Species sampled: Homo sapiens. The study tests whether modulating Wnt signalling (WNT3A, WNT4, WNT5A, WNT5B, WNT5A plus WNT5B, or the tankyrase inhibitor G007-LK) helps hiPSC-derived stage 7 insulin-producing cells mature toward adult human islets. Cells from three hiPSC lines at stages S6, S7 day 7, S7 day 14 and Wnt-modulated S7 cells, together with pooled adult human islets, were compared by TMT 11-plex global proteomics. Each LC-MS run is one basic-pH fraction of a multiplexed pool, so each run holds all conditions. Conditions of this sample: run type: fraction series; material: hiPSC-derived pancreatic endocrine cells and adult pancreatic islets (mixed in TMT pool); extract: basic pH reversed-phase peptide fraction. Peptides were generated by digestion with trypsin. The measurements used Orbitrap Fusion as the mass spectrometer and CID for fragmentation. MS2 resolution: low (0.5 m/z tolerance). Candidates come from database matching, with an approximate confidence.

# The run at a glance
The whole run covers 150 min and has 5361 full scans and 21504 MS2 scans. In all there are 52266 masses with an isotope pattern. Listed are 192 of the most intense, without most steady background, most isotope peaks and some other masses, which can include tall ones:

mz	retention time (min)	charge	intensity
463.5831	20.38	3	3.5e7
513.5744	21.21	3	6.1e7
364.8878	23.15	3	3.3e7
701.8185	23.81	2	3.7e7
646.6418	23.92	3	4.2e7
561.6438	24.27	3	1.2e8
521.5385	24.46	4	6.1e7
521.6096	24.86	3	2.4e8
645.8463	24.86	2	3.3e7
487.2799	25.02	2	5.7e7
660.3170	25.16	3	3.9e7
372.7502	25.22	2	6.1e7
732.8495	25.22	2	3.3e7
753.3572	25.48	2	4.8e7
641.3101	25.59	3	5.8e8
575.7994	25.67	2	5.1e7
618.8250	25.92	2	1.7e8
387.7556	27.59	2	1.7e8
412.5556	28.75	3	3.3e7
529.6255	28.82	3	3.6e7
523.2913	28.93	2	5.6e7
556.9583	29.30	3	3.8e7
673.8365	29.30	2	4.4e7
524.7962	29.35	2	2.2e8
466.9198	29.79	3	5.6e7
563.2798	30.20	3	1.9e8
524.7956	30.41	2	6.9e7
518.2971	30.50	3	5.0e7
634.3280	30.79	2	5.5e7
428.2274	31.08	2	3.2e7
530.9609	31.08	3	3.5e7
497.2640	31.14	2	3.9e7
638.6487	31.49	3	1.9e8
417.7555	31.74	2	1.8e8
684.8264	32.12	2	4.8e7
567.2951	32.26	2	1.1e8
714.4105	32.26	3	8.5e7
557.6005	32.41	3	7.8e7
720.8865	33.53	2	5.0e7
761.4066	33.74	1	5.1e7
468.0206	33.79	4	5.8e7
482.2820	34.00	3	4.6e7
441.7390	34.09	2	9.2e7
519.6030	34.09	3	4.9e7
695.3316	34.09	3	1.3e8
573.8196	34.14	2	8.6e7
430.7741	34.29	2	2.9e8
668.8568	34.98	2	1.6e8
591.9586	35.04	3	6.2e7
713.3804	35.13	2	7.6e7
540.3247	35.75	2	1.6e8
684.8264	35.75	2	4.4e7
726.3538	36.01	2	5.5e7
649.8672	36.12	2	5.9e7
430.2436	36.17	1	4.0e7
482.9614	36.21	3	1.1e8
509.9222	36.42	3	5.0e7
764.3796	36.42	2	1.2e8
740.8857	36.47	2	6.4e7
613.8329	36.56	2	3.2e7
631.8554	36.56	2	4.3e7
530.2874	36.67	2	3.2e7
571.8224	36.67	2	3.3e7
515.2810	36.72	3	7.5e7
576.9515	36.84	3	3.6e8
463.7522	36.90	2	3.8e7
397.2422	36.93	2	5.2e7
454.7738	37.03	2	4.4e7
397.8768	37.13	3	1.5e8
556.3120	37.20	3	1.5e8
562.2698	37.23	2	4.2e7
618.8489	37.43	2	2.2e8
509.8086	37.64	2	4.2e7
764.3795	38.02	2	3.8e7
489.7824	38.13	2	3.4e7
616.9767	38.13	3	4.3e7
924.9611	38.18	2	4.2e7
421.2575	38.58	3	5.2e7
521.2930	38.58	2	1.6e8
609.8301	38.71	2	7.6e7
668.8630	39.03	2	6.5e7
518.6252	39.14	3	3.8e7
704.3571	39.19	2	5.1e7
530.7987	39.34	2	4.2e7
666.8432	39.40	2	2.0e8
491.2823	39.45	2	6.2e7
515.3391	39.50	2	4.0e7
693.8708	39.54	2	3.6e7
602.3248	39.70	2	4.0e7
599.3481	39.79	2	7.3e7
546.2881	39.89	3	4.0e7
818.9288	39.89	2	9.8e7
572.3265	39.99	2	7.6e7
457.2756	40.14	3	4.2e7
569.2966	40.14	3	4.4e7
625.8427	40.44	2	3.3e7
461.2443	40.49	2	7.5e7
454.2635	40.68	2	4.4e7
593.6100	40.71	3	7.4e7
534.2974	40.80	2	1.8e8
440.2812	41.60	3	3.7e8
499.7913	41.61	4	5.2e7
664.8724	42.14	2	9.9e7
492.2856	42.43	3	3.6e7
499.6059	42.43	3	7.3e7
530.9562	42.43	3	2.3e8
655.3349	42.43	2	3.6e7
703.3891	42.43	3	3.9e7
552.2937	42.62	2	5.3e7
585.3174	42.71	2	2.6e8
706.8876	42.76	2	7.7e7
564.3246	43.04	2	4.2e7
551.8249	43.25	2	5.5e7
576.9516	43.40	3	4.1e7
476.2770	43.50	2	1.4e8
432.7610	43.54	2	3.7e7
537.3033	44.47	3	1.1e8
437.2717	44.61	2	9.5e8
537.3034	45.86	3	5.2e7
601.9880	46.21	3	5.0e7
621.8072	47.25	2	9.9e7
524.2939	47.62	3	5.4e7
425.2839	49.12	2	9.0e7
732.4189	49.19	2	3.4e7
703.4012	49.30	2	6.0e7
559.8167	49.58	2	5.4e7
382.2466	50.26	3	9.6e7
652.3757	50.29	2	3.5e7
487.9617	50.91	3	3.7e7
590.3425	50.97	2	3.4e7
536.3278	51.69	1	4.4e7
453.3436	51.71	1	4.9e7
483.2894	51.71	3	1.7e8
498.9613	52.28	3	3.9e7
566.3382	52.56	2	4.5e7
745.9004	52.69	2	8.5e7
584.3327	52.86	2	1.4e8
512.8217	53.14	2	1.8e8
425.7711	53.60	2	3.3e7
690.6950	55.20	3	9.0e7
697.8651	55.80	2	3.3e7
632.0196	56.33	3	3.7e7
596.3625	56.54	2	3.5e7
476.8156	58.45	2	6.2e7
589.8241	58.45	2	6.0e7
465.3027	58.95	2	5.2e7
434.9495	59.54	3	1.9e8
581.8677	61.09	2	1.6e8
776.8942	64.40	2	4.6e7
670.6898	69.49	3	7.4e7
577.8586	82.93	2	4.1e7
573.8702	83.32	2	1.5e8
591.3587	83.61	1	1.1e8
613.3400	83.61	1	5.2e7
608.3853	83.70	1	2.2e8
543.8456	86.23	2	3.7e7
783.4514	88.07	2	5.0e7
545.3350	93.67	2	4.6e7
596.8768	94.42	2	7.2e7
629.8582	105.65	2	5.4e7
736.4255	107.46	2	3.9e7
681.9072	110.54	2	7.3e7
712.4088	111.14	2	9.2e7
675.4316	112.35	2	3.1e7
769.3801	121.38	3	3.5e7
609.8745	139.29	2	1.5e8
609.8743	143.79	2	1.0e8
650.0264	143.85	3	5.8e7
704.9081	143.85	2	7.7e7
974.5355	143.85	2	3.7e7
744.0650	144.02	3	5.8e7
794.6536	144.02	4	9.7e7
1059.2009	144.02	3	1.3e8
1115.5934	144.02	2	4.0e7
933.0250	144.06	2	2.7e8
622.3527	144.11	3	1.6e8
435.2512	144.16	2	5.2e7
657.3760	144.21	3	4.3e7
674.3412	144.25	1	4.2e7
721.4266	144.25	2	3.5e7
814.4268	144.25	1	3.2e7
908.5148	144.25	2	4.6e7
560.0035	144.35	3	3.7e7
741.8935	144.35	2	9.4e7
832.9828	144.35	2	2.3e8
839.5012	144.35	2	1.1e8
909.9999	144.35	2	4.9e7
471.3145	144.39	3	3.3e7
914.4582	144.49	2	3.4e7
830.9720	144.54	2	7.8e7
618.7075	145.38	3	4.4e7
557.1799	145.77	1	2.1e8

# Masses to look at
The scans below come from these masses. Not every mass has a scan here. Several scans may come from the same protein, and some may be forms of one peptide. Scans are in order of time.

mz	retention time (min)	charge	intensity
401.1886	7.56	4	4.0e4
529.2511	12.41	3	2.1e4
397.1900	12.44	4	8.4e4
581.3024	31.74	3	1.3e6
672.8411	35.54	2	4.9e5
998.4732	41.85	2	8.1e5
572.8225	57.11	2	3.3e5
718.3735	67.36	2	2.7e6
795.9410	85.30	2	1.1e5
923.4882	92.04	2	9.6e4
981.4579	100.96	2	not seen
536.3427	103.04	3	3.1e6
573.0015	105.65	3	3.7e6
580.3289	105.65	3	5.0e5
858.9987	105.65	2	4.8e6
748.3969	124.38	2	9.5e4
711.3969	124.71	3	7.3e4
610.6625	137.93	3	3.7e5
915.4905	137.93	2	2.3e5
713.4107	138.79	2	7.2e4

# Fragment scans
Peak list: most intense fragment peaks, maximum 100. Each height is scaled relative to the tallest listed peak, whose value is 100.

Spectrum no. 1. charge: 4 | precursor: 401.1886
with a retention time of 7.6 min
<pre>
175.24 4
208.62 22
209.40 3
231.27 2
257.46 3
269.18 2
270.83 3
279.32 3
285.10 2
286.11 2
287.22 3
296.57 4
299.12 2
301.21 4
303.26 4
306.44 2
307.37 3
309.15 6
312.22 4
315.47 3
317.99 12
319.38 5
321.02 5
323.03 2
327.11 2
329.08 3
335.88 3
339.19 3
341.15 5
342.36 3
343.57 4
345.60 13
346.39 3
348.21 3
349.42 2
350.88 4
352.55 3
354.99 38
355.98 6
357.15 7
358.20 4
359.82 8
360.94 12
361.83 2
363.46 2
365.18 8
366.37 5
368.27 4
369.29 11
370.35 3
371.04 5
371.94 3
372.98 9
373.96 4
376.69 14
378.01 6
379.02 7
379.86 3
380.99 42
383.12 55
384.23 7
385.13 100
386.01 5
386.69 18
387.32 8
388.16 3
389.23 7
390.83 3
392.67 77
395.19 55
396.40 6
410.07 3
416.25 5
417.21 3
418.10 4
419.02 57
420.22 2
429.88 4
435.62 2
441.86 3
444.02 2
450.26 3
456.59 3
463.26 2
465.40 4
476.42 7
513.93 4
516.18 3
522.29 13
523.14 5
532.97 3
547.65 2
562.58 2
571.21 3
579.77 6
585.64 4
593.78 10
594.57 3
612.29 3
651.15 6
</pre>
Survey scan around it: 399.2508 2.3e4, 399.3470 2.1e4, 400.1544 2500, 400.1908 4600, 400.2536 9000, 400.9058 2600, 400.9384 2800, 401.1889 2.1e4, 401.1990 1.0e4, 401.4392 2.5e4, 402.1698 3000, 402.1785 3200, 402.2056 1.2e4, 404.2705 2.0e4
Fragment ions:
y4	416.25
y4++	208.62
y6++ +HH	345.60
y7++ +M(ox)	419.02
y8+++ +N	317.99
y9+++ +E	360.94
b2 +(tmt)-YE	522.29
b7++	593.78
b2 isotope	523.14
Matches:
  (tmt)-YEENM(ox)HHPGSR [90%]

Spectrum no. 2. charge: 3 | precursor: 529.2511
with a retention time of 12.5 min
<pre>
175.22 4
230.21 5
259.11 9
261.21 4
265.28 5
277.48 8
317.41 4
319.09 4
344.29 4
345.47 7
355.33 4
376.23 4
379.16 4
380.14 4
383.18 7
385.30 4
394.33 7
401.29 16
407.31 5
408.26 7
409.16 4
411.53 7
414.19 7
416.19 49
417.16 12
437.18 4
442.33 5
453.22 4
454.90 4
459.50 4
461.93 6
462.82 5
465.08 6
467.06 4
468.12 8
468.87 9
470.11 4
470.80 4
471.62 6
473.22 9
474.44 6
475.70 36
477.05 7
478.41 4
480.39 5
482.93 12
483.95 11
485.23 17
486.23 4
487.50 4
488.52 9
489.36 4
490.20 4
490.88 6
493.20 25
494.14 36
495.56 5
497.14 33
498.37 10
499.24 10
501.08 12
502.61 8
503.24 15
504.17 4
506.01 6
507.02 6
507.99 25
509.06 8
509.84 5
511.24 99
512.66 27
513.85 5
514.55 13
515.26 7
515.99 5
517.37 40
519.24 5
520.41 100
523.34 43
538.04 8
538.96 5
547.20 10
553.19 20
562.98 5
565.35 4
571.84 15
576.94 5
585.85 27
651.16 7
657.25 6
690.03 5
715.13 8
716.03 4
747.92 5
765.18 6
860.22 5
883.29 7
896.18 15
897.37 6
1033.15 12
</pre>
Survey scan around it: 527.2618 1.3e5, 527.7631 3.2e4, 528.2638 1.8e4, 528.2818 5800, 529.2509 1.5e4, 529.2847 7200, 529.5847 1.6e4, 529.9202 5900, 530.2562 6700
Fragment ions:
y3 +GSR	319.09
y4 +P	416.19
y5 +H	553.19
b3 +(tmt)-YEE	651.16
b4 +N	765.18
b5 +M	896.18
b6 +H	1033.15
b6++	517.37
b7++ +H	585.85
a2	494.14
parent-H2O+++	523.34
y4 isotope	417.16
b5 isotope	897.37
Matches:
  (tmt)-YEENMHHPGSR [98%]

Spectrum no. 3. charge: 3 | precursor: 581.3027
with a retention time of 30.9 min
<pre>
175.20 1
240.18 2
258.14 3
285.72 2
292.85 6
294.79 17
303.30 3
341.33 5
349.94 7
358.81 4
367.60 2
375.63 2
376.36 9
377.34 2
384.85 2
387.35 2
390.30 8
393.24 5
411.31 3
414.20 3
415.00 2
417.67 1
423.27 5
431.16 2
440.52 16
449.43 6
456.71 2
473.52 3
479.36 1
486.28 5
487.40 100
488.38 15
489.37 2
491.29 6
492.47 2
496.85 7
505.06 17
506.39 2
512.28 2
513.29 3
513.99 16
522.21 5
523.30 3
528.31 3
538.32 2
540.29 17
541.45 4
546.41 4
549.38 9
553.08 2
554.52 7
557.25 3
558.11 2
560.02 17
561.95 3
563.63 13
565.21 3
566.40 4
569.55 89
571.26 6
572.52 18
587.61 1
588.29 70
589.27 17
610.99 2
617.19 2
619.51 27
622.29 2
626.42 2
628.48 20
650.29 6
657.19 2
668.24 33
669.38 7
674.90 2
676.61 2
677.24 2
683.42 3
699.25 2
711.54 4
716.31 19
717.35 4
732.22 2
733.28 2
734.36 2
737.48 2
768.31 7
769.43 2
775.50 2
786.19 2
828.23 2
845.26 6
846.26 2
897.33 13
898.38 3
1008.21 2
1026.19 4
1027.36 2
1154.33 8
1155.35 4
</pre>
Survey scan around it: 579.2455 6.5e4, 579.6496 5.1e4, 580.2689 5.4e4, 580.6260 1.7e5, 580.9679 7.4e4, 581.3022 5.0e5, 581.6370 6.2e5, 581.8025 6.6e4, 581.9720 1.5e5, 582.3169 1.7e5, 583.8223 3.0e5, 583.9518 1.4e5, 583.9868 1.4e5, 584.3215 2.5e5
Fragment ions:
y2 +QR	303.30
y3 +S	390.30
y4 +T	491.29
y5 +P	588.29
y5++	294.79
y6 +Q	716.31
y7 +E	845.26
y7++	423.27
y11++	628.48
b3 +(tmt)-SGL	487.40
b6 +PPS	768.31
b7 +E	897.33
b8++ +E	513.99
b9 +Q	1154.33
y11-H2O++	619.51
b4-H2O	566.40
b7-H2O++	440.52
b8-H2O++	505.06
b11-H2O++	668.24
b3 isotope	488.38
y4 isotope	492.47
y5 isotope	589.27
y6 isotope	717.35
b6 isotope	769.43
y7 isotope	846.26
b7 isotope	898.38
b9 isotope	1155.35
Matches:
  (tmt)-SGLPPSEEQPTSQR [99%]

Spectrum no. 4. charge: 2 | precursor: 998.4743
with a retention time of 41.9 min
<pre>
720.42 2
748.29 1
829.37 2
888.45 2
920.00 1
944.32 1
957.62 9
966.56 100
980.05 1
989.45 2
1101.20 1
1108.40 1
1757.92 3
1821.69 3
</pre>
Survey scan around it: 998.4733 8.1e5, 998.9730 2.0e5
Fragment ions:
y9	829.37
b5	748.29
b17	1821.69
parent-H2O++	989.45
Matches:
  (tmt)-GEQGFM(ox)GNTGPTGAVGDR [60%]

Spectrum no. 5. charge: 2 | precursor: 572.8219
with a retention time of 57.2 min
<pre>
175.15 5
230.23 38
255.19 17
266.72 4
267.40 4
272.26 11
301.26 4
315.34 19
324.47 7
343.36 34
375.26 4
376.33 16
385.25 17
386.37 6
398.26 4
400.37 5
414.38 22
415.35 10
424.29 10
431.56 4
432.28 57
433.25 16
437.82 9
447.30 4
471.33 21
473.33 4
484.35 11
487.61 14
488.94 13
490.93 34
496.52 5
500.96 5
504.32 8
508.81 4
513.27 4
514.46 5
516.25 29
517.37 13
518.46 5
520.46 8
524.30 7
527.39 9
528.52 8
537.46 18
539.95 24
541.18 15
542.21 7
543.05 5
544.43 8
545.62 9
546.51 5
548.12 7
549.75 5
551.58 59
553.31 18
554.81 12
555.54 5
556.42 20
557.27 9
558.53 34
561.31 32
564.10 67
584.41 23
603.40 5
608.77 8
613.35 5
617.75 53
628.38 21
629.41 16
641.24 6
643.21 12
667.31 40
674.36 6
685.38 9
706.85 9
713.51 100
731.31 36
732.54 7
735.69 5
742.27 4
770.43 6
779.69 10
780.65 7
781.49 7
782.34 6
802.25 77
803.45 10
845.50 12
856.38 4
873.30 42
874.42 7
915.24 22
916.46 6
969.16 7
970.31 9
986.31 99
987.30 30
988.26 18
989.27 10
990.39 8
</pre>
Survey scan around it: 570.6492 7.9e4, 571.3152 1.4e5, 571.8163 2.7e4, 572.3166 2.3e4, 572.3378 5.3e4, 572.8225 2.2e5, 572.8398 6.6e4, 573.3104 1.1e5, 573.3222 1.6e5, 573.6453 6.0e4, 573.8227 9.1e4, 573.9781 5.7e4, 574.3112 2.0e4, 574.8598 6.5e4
Fragment ions:
y1 +R	175.15
y2 +P	272.26
y3 +C(cam)	432.28
y4 +E	561.31
y5 +I	674.36
y6 +G	731.31
y7 +A	802.25
b1 +(tmt)-L	343.36
b2 +A	414.38
b3 +G	471.33
b4 +I	584.41
b5 +E	713.51
y2-NH3	255.19
a1	315.34
a4	556.42
a6	845.50
parent-H2O++	564.10
y3 isotope	433.25
y7 isotope	803.45
Matches:
  (tmt)-LAGIEC(cam)PR [99%]

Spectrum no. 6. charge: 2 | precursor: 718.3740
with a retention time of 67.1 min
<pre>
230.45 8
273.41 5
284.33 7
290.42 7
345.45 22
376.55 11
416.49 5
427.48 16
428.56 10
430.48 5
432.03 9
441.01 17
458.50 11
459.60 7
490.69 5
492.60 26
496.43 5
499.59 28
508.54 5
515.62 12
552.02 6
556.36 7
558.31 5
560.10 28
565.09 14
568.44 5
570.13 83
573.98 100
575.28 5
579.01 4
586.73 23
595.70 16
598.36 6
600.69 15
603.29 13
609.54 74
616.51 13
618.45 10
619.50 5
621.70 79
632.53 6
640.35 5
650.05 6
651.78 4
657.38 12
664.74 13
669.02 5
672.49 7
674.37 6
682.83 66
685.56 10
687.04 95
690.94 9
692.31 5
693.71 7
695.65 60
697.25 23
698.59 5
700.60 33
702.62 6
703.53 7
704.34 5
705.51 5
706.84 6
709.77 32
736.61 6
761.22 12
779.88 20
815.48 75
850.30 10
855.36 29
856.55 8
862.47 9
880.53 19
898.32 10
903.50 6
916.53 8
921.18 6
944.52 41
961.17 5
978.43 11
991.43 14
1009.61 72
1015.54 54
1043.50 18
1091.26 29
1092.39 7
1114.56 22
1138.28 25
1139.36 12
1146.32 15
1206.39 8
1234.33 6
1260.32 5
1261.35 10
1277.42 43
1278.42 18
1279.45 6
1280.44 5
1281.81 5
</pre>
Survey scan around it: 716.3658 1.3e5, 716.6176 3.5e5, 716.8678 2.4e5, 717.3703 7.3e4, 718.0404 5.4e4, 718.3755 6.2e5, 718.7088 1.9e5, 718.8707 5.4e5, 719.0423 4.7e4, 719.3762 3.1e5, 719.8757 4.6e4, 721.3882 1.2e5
Fragment ions:
y4	492.60
y5 +E	621.70
y6 +D	736.61
y8 +QN	978.43
b1 +(tmt)-D	345.45
b2 +L	458.50
b3 +Q	586.73
b4 +N	700.60
b5 +D	815.48
b6 +E	944.52
b8 +VA	1114.56
b3-H2O	568.44
a2	430.48
a4	672.49
parent-H2O++	709.77
Matches:
  (tmt)-DLQNDEVAFR [99%]

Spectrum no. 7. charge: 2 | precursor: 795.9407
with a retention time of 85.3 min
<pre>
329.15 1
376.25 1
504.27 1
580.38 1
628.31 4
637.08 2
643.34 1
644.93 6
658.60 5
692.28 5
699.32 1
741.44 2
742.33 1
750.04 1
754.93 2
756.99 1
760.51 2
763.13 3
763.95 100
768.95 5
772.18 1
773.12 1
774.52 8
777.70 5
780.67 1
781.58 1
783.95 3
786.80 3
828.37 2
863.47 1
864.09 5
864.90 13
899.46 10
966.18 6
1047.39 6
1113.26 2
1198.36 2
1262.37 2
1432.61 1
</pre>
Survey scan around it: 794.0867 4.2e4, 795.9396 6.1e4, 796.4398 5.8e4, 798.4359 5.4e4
Fragment ions:
y8	828.37
y9 +A	899.46
b1 +(tmt)-V	329.15
b4 +TM(ox)D	692.28
parent-H2O++	786.80
Matches:
  (tmt)-VTM(ox)DAPVSSVALR [90%]

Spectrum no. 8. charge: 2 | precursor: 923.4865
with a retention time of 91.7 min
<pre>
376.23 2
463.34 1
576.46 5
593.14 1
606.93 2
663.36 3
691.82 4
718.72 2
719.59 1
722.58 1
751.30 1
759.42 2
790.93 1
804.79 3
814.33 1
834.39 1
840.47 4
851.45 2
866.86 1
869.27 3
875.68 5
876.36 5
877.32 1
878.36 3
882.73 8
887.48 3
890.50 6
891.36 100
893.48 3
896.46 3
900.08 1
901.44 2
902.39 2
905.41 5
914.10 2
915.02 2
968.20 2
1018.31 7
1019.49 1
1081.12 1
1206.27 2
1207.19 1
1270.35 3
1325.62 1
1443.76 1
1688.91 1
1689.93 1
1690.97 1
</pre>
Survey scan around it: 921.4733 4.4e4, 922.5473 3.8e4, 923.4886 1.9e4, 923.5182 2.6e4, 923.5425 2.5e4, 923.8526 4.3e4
Fragment ions:
y1 +K(tmt)	376.23
y3 +LS	576.46
b6	878.36
b9 +YND	1270.35
Matches:
  (tmt)-GTM(ox)TEIYNDLSK(tmt) [90%]

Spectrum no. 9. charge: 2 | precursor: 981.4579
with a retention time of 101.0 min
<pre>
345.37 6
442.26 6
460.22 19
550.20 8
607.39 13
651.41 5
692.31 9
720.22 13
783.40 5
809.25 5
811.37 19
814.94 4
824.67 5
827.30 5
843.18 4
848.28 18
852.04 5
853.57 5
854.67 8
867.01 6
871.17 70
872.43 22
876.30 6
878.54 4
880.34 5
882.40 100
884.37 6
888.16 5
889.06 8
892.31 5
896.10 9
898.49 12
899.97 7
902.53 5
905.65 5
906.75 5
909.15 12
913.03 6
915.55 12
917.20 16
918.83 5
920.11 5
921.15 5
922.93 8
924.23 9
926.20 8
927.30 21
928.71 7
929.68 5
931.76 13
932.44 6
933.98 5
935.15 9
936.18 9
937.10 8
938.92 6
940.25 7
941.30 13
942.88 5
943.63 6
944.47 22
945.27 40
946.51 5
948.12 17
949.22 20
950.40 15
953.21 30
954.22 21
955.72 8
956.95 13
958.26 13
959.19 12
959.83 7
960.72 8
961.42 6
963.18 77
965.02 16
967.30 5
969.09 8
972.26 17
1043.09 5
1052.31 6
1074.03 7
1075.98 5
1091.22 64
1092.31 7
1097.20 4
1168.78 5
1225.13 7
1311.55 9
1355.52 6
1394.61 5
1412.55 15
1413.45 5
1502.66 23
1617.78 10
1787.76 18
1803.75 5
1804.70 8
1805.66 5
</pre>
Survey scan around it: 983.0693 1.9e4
Fragment ions:
y4	550.20
y5 +T	651.41
y7 +GY	871.17
y11	1355.52
y12 +F	1502.66
y13 +D	1617.78
b2 +(tmt)-DD	460.22
b3 +F	607.39
b4 +L	720.22
b5 +Q	848.28
b7 +QN(deam)	1091.22
b9 +GY	1311.55
b10 +T	1412.55
b13 +PYD	1787.76
b2-H2O	442.26
b6-H2O	958.26
b10-H2O	1394.61
a4	692.31
parent-H2O++	972.26
b7 isotope	1092.31
b10 isotope	1413.45
Matches:
  (tmt)-DDFLQQN(deam)GYTPYDR [99%]

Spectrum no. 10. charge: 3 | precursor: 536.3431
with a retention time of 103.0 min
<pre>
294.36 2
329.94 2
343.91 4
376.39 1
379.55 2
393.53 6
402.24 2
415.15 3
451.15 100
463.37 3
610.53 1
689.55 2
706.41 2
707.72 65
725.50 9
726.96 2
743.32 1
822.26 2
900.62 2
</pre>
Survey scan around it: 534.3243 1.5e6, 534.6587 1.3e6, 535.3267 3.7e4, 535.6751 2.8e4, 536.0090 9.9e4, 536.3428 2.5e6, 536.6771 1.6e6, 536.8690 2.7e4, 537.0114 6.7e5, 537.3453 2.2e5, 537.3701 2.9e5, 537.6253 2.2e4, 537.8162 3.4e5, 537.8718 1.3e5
Fragment ions:
y1 +K(tmt)	376.39
y2 +S	463.37
y4 +PF	707.72
b2++ +(tmt)-K(tmt)V	343.91
b3++ +V	393.53
b4 +D	900.62
b4++	451.15
y4-H2O	689.55
Matches:
  (tmt)-K(tmt)VVDPFSK(tmt) [99%]

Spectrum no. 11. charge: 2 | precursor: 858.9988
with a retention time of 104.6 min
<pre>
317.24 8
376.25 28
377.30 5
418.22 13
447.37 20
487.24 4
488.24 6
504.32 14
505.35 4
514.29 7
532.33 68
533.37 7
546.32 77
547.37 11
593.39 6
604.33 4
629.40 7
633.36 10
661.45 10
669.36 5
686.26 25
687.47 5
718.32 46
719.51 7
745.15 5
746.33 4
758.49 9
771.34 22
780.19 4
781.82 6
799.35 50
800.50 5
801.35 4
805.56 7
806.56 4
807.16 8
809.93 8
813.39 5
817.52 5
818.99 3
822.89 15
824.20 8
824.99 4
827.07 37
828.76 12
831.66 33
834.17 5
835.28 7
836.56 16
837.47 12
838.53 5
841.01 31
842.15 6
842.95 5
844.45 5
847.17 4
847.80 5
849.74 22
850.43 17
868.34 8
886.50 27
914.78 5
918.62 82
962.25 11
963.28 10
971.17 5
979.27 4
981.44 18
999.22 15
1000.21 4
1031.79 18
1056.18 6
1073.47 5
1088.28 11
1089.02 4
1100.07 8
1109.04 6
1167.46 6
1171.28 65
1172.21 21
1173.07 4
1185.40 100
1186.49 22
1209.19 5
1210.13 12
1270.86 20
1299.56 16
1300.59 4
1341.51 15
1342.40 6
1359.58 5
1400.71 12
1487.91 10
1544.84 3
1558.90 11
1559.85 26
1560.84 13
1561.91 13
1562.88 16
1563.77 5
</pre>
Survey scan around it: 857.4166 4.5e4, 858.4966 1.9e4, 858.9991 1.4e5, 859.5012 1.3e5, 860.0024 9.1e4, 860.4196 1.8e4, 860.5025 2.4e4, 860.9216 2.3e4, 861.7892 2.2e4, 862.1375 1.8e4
Fragment ions:
y1 +K(tmt)	376.25
y2 +A	447.37
y3 +V	546.32
y4 +D	661.45
y5 +G	718.32
y6 +I	831.66
y7 +S	918.62
y8 +I	1031.79
y10 +PG	1185.40
y10++	593.39
y11 +N	1299.56
y12 +T	1400.71
b1 +(tmt)-S	317.24
b2 +T	418.22
b3 +N	532.33
b4 +P	629.40
b5 +G	686.26
b6 +I	799.35
b7 +S	886.50
b11	1270.86
b12 +A	1341.51
y6-H2O	813.39
b3-H2O	514.29
b5-NH3	669.36
b7-H2O	868.34
b8-H2O	981.44
a3	504.32
y1 isotope	377.30
b3 isotope	533.37
y3 isotope	547.37
y5 isotope	719.51
b6 isotope	800.50
y10 isotope	1186.49
y11 isotope	1300.59
b12 isotope	1342.40
Matches:
  (tmt)-STNPGISIGDVAK(tmt) [99%]

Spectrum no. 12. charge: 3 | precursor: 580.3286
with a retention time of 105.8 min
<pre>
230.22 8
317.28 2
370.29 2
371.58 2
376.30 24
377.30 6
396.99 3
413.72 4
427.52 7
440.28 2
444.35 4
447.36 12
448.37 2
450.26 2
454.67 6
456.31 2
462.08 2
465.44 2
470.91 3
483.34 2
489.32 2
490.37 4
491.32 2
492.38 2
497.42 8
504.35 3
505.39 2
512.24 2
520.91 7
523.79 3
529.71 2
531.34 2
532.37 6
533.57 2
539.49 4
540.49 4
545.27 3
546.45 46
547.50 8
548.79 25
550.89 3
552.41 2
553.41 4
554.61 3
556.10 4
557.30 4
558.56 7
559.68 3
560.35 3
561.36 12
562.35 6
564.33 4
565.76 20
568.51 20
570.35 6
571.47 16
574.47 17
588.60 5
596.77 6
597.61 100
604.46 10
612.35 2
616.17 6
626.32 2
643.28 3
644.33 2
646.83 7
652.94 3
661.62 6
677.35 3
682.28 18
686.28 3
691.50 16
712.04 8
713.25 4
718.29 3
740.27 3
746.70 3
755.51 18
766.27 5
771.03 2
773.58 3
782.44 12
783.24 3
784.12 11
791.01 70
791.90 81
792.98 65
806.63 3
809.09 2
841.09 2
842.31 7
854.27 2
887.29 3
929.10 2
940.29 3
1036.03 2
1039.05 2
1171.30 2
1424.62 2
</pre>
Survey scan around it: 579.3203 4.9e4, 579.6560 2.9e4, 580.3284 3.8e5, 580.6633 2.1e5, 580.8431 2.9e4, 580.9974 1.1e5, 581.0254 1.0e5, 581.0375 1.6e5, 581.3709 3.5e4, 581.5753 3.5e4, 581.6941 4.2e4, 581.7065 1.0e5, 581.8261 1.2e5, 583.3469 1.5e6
Fragment ions: nothing assigned
Matches: unidentified

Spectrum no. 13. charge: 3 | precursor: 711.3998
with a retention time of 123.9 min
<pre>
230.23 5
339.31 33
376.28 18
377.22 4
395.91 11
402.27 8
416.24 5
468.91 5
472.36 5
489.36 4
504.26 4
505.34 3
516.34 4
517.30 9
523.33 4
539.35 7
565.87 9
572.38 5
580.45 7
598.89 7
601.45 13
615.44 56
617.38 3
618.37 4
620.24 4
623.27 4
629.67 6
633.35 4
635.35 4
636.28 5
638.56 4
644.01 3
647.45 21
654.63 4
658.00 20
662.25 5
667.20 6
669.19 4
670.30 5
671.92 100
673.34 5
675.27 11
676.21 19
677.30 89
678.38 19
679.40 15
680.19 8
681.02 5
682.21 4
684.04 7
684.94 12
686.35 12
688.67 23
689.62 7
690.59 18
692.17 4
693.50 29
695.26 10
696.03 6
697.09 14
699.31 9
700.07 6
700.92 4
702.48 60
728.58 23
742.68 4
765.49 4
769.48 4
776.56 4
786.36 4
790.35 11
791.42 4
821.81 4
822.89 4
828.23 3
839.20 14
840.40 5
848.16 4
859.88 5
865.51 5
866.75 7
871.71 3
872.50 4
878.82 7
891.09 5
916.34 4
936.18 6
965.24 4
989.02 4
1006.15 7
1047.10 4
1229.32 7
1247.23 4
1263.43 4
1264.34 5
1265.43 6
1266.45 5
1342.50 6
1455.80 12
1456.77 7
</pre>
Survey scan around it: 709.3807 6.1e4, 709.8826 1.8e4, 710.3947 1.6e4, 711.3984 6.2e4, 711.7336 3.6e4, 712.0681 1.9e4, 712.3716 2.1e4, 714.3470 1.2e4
Fragment ions:
y1 +K(tmt)	376.28
y2 +M(ox)	523.33
y4 +PG	677.30
y4++	339.31
y5 +L	790.35
y5++	395.91
y9++	598.89
y10++ +P	647.45
y11++ +G	676.21
b2 +(tmt)-GD	402.27
b5 +P(ox)GP	669.19
b7 +P(ox)G	839.20
b9++ +PP	517.30
b10++ +P	565.87
b11++ +V	615.44
b12 +I	1342.50
b12++	671.92
b13 +L	1455.80
b13++	728.58
y1 isotope	377.22
y4 isotope	678.38
y5 isotope	791.42
b13 isotope	1456.77
Matches:
  (tmt)-GDP(ox)GPP(ox)GPPPVILPGM(ox)K(tmt) [65%]
  (tmt)-GDP(ox)GPP(ox)GPPPVILP(ox)GMK(tmt) [5%]

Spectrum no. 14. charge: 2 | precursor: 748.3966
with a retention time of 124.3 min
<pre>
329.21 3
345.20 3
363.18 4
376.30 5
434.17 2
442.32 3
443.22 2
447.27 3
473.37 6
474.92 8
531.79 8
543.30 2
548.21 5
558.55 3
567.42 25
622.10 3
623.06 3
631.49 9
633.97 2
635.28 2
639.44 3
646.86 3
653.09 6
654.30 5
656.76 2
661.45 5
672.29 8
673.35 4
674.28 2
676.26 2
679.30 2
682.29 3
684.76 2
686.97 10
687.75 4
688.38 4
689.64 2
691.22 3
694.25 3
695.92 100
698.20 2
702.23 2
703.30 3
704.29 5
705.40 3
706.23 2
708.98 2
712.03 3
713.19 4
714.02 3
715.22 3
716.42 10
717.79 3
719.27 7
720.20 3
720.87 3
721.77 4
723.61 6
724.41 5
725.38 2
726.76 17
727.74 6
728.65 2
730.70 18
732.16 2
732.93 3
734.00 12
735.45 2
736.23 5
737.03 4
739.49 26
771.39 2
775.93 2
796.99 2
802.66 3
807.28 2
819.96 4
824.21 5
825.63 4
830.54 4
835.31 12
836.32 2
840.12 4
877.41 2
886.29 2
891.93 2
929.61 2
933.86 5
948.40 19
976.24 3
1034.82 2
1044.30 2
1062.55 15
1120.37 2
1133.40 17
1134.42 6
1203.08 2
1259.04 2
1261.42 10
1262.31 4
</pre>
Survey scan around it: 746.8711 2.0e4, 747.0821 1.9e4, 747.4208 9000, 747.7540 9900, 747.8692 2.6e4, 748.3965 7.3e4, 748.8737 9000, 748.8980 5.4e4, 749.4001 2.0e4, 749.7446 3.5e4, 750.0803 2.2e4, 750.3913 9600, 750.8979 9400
Fragment ions:
y4	434.17
y7 +YLN	824.21
b3 +(tmt)-VIT	543.30
b4 +E	672.29
b5 +Y	835.31
b6 +L	948.40
b7 +N	1062.55
b8 +A	1133.40
b9 +Q	1261.42
parent-H2O++	739.49
b4 isotope	673.35
b5 isotope	836.32
b8 isotope	1134.42
b9 isotope	1262.31
Matches:
  (tmt)-VITEYLNAQES [99%]

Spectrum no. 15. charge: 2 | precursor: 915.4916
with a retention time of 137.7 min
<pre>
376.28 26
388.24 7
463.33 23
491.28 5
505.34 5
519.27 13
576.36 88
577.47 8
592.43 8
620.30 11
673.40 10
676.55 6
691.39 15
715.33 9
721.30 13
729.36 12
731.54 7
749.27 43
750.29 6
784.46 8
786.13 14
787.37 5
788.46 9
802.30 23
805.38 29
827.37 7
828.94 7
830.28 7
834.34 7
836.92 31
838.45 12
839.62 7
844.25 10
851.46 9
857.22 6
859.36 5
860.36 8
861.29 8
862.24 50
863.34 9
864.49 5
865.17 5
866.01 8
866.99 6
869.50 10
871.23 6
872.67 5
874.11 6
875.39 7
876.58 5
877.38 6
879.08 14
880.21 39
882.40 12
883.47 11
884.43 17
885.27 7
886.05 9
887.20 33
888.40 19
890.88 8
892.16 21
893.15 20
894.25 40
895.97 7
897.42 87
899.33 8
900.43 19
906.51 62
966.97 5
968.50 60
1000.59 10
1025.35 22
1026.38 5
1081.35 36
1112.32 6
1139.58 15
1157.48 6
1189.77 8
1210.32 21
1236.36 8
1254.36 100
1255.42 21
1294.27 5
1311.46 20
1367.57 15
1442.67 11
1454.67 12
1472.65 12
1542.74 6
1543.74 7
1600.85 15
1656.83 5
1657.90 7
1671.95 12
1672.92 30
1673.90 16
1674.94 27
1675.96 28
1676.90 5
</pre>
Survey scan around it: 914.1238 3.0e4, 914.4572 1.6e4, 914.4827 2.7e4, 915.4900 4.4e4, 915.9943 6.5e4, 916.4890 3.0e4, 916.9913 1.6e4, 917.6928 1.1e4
Compared with scan 8, the neutral mass is about 15.99 Da lighter. The peaks in common include that scan's y1 and y3. Moved by the same mass: scan 8's b6 to 862.24, b9 to 1254.36.
Fragment ions:
y1 +K(tmt)	376.28
y2 +S	463.33
y3 +L	576.36
y4 +D	691.39
y5 +N	805.38
y6 +Y	968.50
y7 +I	1081.35
y8 +E	1210.32
y9 +T	1311.46
y10 +M	1442.67
y11 +T	1543.74
b2 +(tmt)-GT	388.24
b3 +M	519.27
b4 +T	620.30
b5 +E	749.27
b6 +I	862.24
b7 +Y	1025.35
b8 +N	1139.58
b9 +D	1254.36
b10 +L	1367.57
b11 +S	1454.67
b6-H2O	844.25
b9-H2O	1236.36
a3	491.28
a5	721.30
a6	834.34
parent-H2O++	906.51
y3 isotope	577.47
b5 isotope	750.29
b6 isotope	863.34
b7 isotope	1026.38
b9 isotope	1255.42
Matches:
  (tmt)-GTMTEIYNDLSK(tmt) [99%]

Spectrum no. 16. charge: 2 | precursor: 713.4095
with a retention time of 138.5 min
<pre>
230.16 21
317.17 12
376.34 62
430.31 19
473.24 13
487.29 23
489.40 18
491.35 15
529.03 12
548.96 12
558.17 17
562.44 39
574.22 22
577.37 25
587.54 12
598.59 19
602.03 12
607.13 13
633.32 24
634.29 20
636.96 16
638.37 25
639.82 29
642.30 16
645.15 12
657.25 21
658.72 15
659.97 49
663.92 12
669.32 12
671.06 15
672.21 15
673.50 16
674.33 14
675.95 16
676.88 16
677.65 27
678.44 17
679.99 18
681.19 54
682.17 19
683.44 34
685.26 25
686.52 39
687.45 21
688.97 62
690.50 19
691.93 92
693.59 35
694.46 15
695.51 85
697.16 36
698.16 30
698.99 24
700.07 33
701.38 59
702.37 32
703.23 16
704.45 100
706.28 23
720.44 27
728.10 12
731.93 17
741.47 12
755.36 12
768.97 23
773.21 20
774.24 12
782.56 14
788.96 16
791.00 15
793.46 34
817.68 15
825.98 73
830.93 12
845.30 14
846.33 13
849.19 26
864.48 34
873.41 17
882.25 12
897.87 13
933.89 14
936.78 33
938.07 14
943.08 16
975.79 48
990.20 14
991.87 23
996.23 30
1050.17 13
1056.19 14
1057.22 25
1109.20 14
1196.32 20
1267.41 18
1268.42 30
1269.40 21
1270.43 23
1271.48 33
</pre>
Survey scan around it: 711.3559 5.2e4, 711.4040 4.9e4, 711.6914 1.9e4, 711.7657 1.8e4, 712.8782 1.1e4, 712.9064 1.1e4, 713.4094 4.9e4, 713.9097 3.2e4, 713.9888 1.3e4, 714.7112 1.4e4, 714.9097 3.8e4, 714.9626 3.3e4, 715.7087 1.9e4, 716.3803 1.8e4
Fragment ions:
y1 +K(tmt)	376.34
y2 +W	562.44
y3 +A	633.32
y4 +S	720.44
b1 +(tmt)-S	317.17
b2 +L	430.31
b3 +F	577.37
b5 +ES	793.46
b6 +A	864.48
parent-H2O++	704.45
Matches:
  (tmt)-SLFESAWK(tmt) [99%]

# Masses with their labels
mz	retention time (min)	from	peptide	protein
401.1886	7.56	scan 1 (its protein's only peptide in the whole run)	(tmt)-YEENM(ox)HHPGSR	MUC16 (rests on one peptide)
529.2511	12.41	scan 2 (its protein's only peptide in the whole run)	(tmt)-YEENMHHPGSR	MUC16 (rests on one peptide)
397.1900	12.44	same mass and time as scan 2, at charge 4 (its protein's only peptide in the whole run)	(tmt)-YEENMHHPGSR	MUC16 (rests on one peptide)
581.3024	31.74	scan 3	(tmt)-SGLPPSEEQPTSQR	ATP13A1
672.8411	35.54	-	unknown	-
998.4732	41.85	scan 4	(tmt)-GEQGFM(ox)GNTGPTGAVGDR (uncertain)	COL4A2, if the peptide is right
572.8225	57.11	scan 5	(tmt)-LAGIEC(cam)PR	SND1
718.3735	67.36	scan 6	(tmt)-DLQNDEVAFR	RPS3A
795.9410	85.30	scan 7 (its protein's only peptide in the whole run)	(tmt)-VTM(ox)DAPVSSVALR	RGN (rests on one peptide)
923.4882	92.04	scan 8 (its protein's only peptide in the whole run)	(tmt)-GTM(ox)TEIYNDLSK(tmt)	ZMYND8 (rests on one peptide)
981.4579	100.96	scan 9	(tmt)-DDFLQQN(deam)GYTPYDR	ATP6V1A
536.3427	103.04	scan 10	(tmt)-K(tmt)VVDPFSK(tmt)	RPS3A
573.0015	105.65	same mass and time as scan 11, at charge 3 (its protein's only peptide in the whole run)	(tmt)-STNPGISIGDVAK(tmt)	HMGB3 (rests on one peptide)
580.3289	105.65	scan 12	unknown	-
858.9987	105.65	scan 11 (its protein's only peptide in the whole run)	(tmt)-STNPGISIGDVAK(tmt)	HMGB3 (rests on one peptide)
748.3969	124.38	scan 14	(tmt)-VITEYLNAQES	SND1
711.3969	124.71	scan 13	(tmt)-GDP(ox)GPP(ox)GPPPVILPGM(ox)K(tmt) (uncertain)	COL4A2, if the peptide is right
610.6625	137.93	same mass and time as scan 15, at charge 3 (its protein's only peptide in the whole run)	(tmt)-GTMTEIYNDLSK(tmt)	ZMYND8 (rests on one peptide)
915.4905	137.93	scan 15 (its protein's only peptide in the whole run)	(tmt)-GTMTEIYNDLSK(tmt)	ZMYND8 (rests on one peptide)
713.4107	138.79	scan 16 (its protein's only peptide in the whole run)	(tmt)-SLFESAWK(tmt)	TRAF3IP1 (rests on one peptide)

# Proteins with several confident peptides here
- Scans 5 and 14: 2 peptides of Staphylococcal nuclease domain-containing protein 1 (SND1, Q7KZF4). These scans cover residues 555-562 and 874-884 of its 910 residues.
- Scans 6 and 10: 2 peptides of Small ribosomal subunit protein eS1 (RPS3A, P61247). These scans cover residues 20-27 and 73-82 of its 264 residues.